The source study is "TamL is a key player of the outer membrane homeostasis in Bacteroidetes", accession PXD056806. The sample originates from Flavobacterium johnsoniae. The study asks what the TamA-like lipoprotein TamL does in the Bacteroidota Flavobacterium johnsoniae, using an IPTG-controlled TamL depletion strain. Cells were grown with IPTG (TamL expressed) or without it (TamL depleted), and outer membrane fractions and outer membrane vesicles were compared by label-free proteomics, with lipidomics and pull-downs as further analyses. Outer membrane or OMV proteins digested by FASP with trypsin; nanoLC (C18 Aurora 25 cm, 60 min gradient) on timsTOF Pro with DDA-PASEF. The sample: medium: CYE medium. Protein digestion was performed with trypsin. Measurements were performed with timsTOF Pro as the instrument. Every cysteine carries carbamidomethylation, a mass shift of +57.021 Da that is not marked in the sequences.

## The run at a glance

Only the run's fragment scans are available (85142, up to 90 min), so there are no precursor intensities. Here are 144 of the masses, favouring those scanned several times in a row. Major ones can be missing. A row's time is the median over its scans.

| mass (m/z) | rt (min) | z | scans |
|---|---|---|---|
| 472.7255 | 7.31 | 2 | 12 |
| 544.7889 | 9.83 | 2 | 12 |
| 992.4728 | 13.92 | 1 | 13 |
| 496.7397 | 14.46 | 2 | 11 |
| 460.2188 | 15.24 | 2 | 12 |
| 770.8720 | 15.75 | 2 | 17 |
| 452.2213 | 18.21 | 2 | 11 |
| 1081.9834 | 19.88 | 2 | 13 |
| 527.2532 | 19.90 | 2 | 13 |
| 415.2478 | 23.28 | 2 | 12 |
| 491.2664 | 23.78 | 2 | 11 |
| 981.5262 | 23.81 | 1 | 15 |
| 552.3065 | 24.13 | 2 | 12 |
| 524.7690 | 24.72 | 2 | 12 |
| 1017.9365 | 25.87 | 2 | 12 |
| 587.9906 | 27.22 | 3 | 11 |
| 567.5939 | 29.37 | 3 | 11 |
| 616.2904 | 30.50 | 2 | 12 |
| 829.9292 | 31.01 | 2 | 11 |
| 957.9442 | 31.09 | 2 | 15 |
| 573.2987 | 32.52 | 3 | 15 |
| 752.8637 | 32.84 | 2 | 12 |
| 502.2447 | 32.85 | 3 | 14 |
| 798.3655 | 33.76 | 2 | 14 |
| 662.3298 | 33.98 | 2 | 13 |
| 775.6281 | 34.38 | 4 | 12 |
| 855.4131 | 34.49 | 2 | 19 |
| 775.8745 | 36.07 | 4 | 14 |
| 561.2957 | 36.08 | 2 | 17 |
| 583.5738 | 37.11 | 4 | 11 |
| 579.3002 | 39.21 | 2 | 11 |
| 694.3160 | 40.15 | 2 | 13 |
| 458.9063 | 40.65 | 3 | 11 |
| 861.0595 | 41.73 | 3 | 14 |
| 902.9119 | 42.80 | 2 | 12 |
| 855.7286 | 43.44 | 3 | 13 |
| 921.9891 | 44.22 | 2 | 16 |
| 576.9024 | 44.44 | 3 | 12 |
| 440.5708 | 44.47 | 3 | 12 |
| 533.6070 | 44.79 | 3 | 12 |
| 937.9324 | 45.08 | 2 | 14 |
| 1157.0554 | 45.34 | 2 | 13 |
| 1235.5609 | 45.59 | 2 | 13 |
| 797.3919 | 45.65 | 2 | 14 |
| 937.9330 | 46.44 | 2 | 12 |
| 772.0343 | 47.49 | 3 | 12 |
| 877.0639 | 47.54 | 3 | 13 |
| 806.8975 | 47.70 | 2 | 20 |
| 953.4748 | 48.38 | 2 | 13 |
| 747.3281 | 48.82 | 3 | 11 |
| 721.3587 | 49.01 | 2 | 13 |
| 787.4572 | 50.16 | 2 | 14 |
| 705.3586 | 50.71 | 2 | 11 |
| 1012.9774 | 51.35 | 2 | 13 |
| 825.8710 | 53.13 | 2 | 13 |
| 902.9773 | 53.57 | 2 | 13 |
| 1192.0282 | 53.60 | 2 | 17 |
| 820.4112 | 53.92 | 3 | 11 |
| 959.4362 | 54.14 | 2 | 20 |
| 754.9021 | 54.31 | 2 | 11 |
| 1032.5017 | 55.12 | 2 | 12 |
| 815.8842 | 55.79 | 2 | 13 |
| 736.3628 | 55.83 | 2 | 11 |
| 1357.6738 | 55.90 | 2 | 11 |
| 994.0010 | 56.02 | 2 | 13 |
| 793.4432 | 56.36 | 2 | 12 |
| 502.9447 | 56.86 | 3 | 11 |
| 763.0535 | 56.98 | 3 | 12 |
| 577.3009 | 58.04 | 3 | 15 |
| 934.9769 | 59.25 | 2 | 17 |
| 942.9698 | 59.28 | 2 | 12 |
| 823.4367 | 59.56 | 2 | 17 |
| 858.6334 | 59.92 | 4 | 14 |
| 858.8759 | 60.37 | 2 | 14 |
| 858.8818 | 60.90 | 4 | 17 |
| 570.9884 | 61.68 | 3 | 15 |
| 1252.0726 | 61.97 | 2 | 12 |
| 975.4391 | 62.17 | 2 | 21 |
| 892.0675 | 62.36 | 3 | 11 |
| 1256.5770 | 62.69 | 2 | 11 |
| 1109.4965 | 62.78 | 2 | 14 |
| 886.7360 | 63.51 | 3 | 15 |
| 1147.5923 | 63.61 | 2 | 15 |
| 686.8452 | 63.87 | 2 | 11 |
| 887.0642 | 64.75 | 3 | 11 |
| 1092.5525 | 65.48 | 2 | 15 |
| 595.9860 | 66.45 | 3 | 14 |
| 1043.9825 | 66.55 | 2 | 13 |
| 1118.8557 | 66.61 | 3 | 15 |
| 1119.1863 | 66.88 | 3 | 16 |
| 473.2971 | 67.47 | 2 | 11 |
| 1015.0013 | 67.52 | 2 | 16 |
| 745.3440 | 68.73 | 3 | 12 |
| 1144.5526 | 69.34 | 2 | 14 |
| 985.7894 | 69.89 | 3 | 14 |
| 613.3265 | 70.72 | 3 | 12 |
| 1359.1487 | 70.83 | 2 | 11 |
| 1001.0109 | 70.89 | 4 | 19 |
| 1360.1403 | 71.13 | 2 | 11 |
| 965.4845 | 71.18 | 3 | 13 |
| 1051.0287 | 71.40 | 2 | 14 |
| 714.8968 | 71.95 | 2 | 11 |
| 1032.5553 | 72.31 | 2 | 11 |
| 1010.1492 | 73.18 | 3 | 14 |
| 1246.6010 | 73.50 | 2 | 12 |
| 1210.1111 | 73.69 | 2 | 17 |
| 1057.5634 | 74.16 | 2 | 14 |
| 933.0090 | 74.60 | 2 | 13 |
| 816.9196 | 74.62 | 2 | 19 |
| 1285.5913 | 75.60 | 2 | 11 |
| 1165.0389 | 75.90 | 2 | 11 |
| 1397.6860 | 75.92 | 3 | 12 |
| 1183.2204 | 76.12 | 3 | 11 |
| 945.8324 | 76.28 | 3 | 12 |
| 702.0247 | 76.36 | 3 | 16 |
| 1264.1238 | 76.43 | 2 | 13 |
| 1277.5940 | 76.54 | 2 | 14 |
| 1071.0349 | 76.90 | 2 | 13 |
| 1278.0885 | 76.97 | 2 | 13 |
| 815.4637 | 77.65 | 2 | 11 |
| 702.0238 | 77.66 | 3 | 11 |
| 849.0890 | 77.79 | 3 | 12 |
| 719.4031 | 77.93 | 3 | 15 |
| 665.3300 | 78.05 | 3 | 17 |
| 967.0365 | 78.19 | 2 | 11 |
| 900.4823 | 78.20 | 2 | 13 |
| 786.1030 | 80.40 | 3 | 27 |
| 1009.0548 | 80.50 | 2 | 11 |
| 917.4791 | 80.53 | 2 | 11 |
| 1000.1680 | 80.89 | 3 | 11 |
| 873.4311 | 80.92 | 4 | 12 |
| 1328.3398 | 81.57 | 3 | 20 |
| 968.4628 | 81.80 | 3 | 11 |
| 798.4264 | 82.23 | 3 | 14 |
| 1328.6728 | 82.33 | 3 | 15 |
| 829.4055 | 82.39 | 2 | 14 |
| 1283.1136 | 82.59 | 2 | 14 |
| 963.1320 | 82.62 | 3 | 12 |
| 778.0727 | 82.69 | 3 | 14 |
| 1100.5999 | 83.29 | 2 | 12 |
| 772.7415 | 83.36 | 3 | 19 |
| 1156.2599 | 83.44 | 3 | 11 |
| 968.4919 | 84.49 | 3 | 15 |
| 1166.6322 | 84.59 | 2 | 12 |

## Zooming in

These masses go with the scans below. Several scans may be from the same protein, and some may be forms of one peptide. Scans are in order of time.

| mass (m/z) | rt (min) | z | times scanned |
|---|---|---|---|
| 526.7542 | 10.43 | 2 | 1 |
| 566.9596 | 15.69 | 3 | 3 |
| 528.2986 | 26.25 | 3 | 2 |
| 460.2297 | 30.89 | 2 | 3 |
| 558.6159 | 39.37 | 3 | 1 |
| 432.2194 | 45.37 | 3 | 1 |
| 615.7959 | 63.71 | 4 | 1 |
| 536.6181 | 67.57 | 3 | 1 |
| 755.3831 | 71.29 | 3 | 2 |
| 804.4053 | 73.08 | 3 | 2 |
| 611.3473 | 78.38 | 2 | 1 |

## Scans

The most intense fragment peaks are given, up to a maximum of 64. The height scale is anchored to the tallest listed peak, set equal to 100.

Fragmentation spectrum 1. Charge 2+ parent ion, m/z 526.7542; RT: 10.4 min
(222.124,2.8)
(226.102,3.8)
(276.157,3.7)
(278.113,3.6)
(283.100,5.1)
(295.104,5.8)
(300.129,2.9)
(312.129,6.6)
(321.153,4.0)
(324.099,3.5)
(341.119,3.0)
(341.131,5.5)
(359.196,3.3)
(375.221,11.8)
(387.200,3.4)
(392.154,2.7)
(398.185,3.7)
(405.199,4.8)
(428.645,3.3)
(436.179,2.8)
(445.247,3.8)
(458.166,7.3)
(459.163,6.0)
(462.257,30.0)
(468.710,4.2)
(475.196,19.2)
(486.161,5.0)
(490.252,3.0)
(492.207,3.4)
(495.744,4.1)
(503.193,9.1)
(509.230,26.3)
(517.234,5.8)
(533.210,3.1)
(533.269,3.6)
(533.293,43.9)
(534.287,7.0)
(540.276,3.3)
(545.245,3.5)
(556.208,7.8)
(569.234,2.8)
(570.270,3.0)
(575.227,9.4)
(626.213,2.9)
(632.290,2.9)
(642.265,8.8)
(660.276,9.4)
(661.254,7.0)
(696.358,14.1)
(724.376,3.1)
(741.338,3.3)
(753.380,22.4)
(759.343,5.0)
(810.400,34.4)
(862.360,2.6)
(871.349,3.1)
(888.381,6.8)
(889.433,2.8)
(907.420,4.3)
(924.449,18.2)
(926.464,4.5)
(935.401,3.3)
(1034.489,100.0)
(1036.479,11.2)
Identified fragments: [(276.16, "y(2) +EK"), (375.22, "y(3) +V"), (462.26, "y(4) +S"), (533.29, "y(5) +A"), (696.36, "y(6) +Y"), (753.38, "y(7) +G"), (810.40, "y(8) +G"), (924.45, "y(9) +N"), (300.13, "b(3) +QNG"), (907.42, "y(9)-NH3"), (283.10, "b(3)-NH3"), (503.19, "b(5)-NH3"), (660.28, "b(7)-H2O"), (661.25, "b(7)-NH3"), (759.34, "b(8)-H2O"), (888.38, "b(9)-H2O"), (278.11, "internal-GGY"), (392.15, "internal-NGGY")]
Best hit: QNGGYASVEK
Chance of being right: 99%
Next best: none close
From: NADH-quinone oxidoreductase subunit F (SAMN05444388_101709, A0A1M5H632)

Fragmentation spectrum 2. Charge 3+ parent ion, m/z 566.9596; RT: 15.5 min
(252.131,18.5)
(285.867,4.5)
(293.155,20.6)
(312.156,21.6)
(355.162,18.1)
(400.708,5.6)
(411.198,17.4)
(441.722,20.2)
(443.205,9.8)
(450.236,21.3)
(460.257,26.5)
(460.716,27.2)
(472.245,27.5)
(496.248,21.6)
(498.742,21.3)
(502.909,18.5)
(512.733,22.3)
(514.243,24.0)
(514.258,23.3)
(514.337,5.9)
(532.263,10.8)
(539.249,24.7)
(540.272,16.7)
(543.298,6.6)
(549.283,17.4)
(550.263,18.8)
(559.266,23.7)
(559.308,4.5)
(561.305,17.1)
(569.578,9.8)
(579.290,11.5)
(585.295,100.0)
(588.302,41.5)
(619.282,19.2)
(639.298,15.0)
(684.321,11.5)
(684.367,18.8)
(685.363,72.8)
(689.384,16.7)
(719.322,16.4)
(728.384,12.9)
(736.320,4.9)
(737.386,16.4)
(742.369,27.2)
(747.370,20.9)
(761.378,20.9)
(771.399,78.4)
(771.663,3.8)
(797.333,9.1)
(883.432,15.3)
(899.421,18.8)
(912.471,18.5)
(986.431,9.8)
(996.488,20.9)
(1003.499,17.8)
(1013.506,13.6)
Identified fragments: [(514.26, "y(4)"), (585.30, "y(5) +A"), (293.16, "y(5)++"), (684.37, "y(6) +V"), (771.40, "y(7) +S"), (450.24, "y(8)++ +Q"), (1013.51, "y(9) +N"), (742.37, "y(13)++"), (400.71, "b(7)++"), (496.25, "y(4)-H2O"), (441.72, "y(8)-NH3++"), (996.49, "y(9)-NH3"), (498.74, "y(9)-NH3++"), (549.28, "b(10)-NH3++")]
Best hit: KSLEEVNQSVATEHK
Chance of being right: 99%
Next best: none close
From: Divalent metal cation transporter MntH (mntH, A5FLF3)

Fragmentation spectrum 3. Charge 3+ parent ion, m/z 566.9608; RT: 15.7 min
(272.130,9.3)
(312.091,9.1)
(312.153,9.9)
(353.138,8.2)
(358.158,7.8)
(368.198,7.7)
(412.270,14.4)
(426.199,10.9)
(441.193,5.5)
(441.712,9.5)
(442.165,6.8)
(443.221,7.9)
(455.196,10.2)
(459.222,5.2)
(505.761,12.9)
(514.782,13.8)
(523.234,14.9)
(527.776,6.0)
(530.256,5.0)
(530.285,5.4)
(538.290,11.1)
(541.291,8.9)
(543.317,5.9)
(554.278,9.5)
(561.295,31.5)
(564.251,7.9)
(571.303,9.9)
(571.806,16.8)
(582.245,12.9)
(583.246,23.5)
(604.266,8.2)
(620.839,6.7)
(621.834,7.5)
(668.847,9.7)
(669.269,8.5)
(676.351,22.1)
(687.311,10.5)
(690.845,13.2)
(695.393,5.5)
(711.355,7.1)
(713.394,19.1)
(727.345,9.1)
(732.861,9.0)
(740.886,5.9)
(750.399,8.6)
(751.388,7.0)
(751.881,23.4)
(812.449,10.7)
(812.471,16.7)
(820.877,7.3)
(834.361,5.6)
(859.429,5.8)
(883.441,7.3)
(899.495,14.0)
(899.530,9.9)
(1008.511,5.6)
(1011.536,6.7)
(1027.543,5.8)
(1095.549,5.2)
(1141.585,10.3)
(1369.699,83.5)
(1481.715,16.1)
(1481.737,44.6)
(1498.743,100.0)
Identified fragments: [(412.27, "y(3) +HKK"), (713.39, "y(6) +ATE"), (812.47, "y(7) +V"), (899.50, "y(8) +S"), (1027.54, "y(9) +Q"), (1141.59, "y(10) +N"), (571.30, "y(10)++"), (620.84, "y(11)++ +V"), (1369.70, "y(12) +E"), (1498.74, "y(13) +E"), (695.39, "y(6)-H2O"), (505.76, "y(9)-NH3++"), (676.35, "y(12)-H2O++"), (1481.72, "y(13)-NH3"), (740.89, "y(13)-H2O++"), (312.15, "b(3)-H2O"), (441.19, "b(4)-H2O"), (561.30, "precursor-NH3+++"), (358.16, "internal-EEV")]
Best hit: SLEEVNQSVATEHKK
Chance of being right: 99%
Next best: none close
From: Divalent metal cation transporter MntH (mntH, A5FLF3)

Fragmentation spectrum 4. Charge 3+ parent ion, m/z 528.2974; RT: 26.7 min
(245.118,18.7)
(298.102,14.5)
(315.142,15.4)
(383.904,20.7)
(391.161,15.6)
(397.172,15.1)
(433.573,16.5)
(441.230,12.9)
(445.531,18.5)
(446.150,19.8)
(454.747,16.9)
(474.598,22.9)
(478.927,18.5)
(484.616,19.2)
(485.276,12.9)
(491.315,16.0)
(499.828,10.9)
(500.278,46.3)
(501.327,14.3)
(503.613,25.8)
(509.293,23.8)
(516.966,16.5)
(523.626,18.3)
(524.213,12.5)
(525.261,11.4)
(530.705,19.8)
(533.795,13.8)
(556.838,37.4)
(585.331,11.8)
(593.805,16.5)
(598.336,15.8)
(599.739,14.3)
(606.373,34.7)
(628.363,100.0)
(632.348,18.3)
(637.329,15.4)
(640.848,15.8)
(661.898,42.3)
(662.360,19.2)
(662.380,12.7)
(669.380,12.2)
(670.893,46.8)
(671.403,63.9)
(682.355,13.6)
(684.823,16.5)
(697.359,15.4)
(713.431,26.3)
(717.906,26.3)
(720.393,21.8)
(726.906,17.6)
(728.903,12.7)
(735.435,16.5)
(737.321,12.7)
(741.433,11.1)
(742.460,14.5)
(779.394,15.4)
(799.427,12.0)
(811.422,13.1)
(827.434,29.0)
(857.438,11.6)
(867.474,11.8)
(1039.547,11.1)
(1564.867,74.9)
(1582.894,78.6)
Identified fragments: -
Best hit: none found

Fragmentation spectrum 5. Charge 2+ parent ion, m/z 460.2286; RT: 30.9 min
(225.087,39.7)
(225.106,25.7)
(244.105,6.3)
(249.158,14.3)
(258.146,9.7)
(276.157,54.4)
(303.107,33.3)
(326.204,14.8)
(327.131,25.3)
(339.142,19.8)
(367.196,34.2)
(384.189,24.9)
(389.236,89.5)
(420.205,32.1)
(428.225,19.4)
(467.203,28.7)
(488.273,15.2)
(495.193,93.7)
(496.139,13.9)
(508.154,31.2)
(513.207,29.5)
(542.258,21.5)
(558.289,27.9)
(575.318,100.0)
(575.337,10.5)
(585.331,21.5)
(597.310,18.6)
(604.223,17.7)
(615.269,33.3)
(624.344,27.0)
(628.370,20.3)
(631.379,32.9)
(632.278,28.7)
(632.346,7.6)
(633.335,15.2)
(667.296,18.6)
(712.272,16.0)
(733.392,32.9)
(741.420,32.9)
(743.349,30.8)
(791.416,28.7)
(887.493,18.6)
Identified fragments: [(276.16, "y(2) +EK"), (389.24, "y(3) +L"), (575.32, "y(4) +W"), (632.35, "y(5) +G"), (733.39, "y(6) +T"), (367.20, "y(6)++"), (258.15, "y(2)-H2O"), (558.29, "y(4)-NH3"), (327.13, "b(4)-H2O"), (513.21, "b(5)-H2O")]
Best hit: EGTGWLEK
Chance of being right: 99%
Next best: none close
From: NADH-quinone oxidoreductase subunit F (SAMN05444388_101709, A0A1M5H632)

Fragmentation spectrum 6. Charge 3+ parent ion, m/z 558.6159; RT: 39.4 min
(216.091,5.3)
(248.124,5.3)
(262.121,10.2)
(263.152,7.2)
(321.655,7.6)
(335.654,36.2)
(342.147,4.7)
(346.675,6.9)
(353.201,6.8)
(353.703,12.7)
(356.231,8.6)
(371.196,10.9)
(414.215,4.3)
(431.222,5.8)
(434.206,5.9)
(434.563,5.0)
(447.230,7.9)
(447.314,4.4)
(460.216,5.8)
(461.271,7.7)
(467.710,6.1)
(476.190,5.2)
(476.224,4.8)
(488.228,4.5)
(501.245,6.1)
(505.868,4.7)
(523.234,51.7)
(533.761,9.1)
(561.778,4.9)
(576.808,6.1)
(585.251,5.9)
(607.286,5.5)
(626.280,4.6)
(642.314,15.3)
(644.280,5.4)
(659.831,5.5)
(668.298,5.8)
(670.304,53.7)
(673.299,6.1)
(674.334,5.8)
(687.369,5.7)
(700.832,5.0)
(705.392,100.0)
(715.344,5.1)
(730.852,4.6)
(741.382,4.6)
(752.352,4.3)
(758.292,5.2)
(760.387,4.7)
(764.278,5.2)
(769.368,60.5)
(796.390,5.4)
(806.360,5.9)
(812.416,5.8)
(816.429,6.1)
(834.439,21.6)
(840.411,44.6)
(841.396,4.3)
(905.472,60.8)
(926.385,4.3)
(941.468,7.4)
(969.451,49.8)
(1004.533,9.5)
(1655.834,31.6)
Identified fragments: [(461.27, "y(4)"), (705.39, "y(6) +PF"), (353.20, "y(6)++"), (834.44, "y(7) +E"), (905.47, "y(8) +A"), (1004.53, "y(9) +V"), (523.23, "b(4)"), (262.12, "b(4)++"), (670.30, "b(5) +F"), (335.65, "b(5)++"), (769.37, "b(6) +V"), (840.41, "b(7) +A"), (969.45, "b(8) +E"), (533.76, "b(9)++ +P"), (607.29, "b(10)++ +F"), (356.23, "y(3)-H2O"), (687.37, "y(6)-H2O"), (816.43, "y(7)-H2O"), (752.35, "b(6)-NH3"), (476.22, "b(8)-H2O++"), (741.38, "a(6)"), (812.42, "a(7)"), (460.22, "internal-PFSQ")]
Best hit: NRDHFVAEPFSQVK
Chance of being right: 99%
Next best: none close
From: NADH-quinone oxidoreductase subunit F (SAMN05444388_101709, A0A1M5H632)

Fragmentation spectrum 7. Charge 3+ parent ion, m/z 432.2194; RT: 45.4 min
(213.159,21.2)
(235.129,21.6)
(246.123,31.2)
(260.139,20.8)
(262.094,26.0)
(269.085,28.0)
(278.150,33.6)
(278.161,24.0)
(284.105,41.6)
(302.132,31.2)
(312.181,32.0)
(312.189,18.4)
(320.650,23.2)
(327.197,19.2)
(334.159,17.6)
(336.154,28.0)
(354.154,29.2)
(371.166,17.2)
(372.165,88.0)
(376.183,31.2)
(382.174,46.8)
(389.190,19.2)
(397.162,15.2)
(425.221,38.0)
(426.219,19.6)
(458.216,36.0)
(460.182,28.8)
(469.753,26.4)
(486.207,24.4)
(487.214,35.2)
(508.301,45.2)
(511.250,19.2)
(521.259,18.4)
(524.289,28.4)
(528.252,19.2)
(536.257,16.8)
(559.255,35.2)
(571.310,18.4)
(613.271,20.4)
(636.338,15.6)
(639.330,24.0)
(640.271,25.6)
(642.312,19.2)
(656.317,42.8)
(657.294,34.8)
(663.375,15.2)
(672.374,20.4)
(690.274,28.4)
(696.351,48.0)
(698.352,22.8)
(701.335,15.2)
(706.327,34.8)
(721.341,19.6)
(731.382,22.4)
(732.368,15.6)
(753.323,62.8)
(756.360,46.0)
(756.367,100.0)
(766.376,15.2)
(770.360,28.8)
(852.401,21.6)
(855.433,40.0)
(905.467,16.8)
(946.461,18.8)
Identified fragments: -
Best hit: unidentified
Seems to contain ions of: AYHNLGNVFMK, 3+, precursor 431.88. Ions: b(3) 372.17, y(3) 425.22, b(4) 486.21, y(4) 524.29, b(6) 656.32, b(7) 770.36

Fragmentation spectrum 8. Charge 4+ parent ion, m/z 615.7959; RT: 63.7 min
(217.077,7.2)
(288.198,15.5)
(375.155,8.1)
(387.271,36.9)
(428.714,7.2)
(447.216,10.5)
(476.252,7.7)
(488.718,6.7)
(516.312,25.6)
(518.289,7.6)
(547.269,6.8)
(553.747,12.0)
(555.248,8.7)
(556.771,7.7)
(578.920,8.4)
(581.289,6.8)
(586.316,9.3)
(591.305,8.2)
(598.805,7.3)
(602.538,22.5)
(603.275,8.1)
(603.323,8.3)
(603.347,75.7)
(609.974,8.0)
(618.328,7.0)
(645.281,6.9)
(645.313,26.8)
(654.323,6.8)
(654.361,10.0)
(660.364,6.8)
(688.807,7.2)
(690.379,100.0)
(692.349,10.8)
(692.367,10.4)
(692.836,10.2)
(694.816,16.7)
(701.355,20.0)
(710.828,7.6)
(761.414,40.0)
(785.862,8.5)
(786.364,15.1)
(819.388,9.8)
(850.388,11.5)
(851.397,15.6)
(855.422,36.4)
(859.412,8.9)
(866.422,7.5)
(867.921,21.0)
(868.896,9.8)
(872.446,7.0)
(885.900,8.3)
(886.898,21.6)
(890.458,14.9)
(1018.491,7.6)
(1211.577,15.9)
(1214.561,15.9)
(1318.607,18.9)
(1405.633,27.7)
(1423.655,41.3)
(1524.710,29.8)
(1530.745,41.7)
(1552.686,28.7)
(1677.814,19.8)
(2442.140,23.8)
Identified fragments: [(288.20, "y(2) +LR"), (387.27, "y(3) +V"), (516.31, "y(4) +E"), (603.35, "y(5) +S"), (690.38, "y(6) +S"), (761.41, "y(7) +A"), (890.46, "y(8) +E"), (866.42, "y(15)++"), (547.27, "b(10)++"), (1423.66, "b(13) +QDS"), (785.86, "b(14)++ +F"), (850.39, "b(15)++ +E"), (885.90, "b(16)++ +A"), (586.32, "y(5)-NH3"), (872.45, "y(8)-H2O"), (1318.61, "b(12)-H2O"), (1405.63, "b(13)-H2O"), (1552.69, "b(14)-H2O"), (786.36, "b(14)++ M+1")]
Best hit: EGIDDAKHNLQDSFEASSEVLR
Chance of being right: 90%
Next best: none close
From: Gas vesicle protein (Fjoh_1010, A5FL77)
Likely co-fragmented peptide: IGFELGVNYYTSNDKK, 3+, precursor 616.64. Ions: y(7) 855.42, y(8) 1018.49, y(13) 1530.75, y(14) 1677.81

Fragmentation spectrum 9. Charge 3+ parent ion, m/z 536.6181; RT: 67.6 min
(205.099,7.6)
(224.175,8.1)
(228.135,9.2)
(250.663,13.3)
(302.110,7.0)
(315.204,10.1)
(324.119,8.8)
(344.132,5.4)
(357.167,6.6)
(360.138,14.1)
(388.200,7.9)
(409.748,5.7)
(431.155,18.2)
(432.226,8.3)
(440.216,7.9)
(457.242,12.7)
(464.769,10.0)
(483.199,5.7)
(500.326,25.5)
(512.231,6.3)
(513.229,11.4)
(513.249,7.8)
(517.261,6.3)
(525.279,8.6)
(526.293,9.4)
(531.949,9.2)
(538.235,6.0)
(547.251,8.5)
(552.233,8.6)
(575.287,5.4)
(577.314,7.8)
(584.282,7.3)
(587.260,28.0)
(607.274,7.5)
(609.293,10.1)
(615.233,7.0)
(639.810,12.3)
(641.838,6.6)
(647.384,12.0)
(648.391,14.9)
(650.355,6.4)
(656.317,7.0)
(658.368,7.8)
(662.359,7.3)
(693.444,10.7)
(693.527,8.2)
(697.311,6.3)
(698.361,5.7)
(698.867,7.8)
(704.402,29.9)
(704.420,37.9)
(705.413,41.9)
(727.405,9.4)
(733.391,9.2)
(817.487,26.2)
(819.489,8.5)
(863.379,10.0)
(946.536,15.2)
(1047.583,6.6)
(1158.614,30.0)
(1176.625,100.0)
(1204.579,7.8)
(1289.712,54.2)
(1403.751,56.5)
Identified fragments: [(315.20, "y(3) +PAK"), (500.33, "y(5) +GK"), (250.66, "y(5)++"), (647.38, "y(6) +F"), (704.40, "y(7) +G"), (817.49, "y(8) +L"), (946.54, "y(9) +E"), (1047.58, "y(10) +T"), (1176.63, "y(11) +E"), (1289.71, "y(12) +I"), (1403.75, "y(13) +N"), (205.10, "b(2) +GF"), (432.23, "b(4) +NI"), (464.77, "y(9)-H2O++"), (1158.61, "y(11)-H2O"), (302.11, "b(3)-NH3"), (228.14, "internal-NI"), (360.14, "internal-ETE")]
Best hit: GFNIETELGFGKPAK
Chance of being right: 99%
Next best: none close
From: Divalent metal cation transporter MntH (mntH, A5FLF3)

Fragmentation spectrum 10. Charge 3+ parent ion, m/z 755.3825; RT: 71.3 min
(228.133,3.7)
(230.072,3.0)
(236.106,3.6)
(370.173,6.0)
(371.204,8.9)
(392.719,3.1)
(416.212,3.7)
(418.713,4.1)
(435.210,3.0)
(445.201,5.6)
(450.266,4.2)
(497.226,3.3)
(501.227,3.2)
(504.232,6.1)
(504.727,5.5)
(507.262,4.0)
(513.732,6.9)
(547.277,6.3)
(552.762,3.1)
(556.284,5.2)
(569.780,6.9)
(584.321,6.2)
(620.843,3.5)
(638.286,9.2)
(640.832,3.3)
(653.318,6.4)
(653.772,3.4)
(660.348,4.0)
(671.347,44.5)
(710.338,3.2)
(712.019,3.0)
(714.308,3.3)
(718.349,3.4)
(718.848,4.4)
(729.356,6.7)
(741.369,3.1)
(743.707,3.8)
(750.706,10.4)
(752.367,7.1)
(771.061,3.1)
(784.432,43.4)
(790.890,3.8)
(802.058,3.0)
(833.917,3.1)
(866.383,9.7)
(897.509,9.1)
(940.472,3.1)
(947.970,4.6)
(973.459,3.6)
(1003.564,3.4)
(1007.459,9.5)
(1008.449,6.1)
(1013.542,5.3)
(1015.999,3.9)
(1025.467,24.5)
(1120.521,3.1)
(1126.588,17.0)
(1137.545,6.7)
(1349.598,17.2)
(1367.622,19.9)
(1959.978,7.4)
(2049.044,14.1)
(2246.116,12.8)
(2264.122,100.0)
Identified fragments: [(371.20, "y(3) +SHK"), (584.32, "y(5) +NV"), (671.35, "y(6) +S"), (784.43, "y(7) +L"), (392.72, "y(7)++"), (897.51, "y(8) +L"), (1126.59, "y(10) +ND"), (2049.04, "y(19)"), (752.37, "b(7)"), (1025.47, "b(10) +DGT"), (569.78, "b(11)++ +L"), (1367.62, "b(13) +ND"), (1959.98, "y(18)-H2O"), (370.17, "b(4)-H2O"), (1007.46, "b(10)-H2O"), (1008.45, "b(10)-NH3"), (504.23, "b(10)-H2O++"), (504.73, "b(10)-NH3++"), (1349.60, "b(13)-H2O"), (2264.12, "precursor"), (228.13, "internal-NL")]
Best hit: TNATHNLDGTLNDLLSNVSHK
Chance of being right: 90%
Next best: none close
From: Gas vesicle protein (Fjoh_1010, A5FL77)

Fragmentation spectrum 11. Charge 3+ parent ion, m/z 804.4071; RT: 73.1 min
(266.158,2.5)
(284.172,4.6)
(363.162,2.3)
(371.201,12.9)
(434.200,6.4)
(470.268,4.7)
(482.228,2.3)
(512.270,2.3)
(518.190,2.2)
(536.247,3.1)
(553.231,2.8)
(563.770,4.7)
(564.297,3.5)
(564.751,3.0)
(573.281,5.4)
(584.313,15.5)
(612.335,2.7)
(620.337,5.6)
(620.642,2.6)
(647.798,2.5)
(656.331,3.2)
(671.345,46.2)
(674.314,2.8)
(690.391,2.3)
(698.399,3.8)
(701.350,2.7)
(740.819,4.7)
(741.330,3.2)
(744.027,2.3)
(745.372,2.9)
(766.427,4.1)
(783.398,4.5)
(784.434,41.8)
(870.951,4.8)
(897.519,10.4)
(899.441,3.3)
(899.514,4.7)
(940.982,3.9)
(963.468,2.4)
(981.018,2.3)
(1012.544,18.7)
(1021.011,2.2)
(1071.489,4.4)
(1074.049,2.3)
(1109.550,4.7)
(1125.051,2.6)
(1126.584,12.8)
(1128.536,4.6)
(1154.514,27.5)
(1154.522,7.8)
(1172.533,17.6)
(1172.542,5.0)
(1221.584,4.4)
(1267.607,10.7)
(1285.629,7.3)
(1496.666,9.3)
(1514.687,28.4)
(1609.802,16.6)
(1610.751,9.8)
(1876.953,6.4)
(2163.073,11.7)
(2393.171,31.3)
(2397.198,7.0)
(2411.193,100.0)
Relative to scan 10, this peptide measures about 147.07 Da heavier. Shared peaks include scan 10's y(3), y(5), y(6), y(7), y(8) and y(10). Moved by the same mass: that scan's b(7) to 899.44 (b(8) here), b(10) to 1172.53 (b(11) here), b(13) to 1514.69 (b(14) here).
Identified fragments: [(284.17, "y(2) +HK"), (371.20, "y(3) +S"), (470.27, "y(4) +V"), (584.31, "y(5) +N"), (671.35, "y(6) +S"), (784.43, "y(7) +L"), (897.52, "y(8) +L"), (1012.54, "y(9) +D"), (1126.58, "y(10) +N"), (620.34, "y(11)++ +L"), (1876.95, "y(17)"), (2163.07, "y(20) +NAT"), (363.16, "b(3) +FTN"), (434.20, "b(4) +A"), (899.44, "b(8)"), (1071.49, "b(10) +DG"), (536.25, "b(10)++"), (1172.53, "b(11) +T"), (1285.63, "b(12) +L"), (1514.69, "b(14) +ND"), (1021.01, "b(19)++"), (766.43, "y(7)-H2O"), (1109.55, "y(10)-NH3"), (1154.52, "b(11)-H2O"), (1267.61, "b(12)-H2O"), (1496.67, "b(14)-H2O"), (1610.75, "b(15)-NH3"), (2411.19, "precursor")]
Best hit: FTNATHNLDGTLNDLLSNVSHK
Chance of being right: 99%
Next best: none close
From: Gas vesicle protein (Fjoh_1010, A5FL77)

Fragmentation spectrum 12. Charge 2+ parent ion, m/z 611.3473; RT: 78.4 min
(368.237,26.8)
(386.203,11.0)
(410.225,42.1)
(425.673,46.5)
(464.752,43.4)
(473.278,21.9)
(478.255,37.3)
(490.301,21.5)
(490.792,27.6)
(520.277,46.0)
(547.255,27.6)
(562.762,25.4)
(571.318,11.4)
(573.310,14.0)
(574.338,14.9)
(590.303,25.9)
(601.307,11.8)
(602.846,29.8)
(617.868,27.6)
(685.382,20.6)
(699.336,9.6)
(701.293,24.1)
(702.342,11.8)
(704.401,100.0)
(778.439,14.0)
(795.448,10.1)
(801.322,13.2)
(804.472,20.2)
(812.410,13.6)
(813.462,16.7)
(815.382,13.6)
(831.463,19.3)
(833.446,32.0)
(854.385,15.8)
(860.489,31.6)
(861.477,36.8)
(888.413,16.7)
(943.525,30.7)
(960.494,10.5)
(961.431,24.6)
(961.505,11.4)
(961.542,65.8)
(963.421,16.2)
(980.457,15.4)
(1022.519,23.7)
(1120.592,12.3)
Identified fragments: [(520.28, "y(4)"), (704.40, "y(6) +IA"), (860.49, "y(8) +GV"), (961.54, "y(9) +T"), (831.46, "b(8)"), (573.31, "y(5)-H2O"), (943.53, "y(9)-H2O"), (813.46, "b(8)-H2O"), (602.85, "precursor-NH3++")]
Best hit: LFTGVIAEIMK
Chance of being right: 99%
Next best: none close
From: Transcriptional regulator, TetR family (SAMN05444388_10753, A0A1B2U3F4)

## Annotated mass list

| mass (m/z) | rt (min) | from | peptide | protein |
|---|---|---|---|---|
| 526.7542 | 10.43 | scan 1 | QNGGYASVEK | NADH-quinone oxidoreductase subunit F (A0A1M5H632) |
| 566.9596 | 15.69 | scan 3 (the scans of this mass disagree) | SLEEVNQSVATEHKK | mntH |
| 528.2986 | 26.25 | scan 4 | no label | - |
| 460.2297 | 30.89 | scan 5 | EGTGWLEK | NADH-quinone oxidoreductase subunit F (A0A1M5H632) |
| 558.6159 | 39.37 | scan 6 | NRDHFVAEPFSQVK | NADH-quinone oxidoreductase subunit F (A0A1M5H632) |
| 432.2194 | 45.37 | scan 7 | no label | - |
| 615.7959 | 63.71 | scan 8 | EGIDDAKHNLQDSFEASSEVLR | Gas vesicle protein (A5FL77) |
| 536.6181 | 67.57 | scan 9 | GFNIETELGFGKPAK | mntH |
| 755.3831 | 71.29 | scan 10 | TNATHNLDGTLNDLLSNVSHK | Gas vesicle protein (A5FL77) |
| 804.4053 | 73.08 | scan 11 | FTNATHNLDGTLNDLLSNVSHK | Gas vesicle protein (A5FL77) |
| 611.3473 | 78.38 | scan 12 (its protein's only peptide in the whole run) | LFTGVIAEIMK | Transcriptional regulator, TetR family (A0A1B2U3F4) (rests on one peptide) |

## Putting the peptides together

- Scans 1, 5 and 6: 3 peptides of NADH-quinone oxidoreductase subunit F (SAMN05444388_101709, A0A1M5H632). These scans cover residues 23-32, 363-370 and 434-447 of its 456 residues.
- Scans 2, 3 and 9: 3 peptides of Divalent metal cation transporter MntH (mntH, A5FLF3). These scans cover residues 3-18 and 560-574 of its 622 residues.
- Scans 8, 10 and 11: 3 peptides of Gas vesicle protein (Fjoh_1010, A5FL77). These scans cover residues 39-60 and 63-84 of its 108 residues.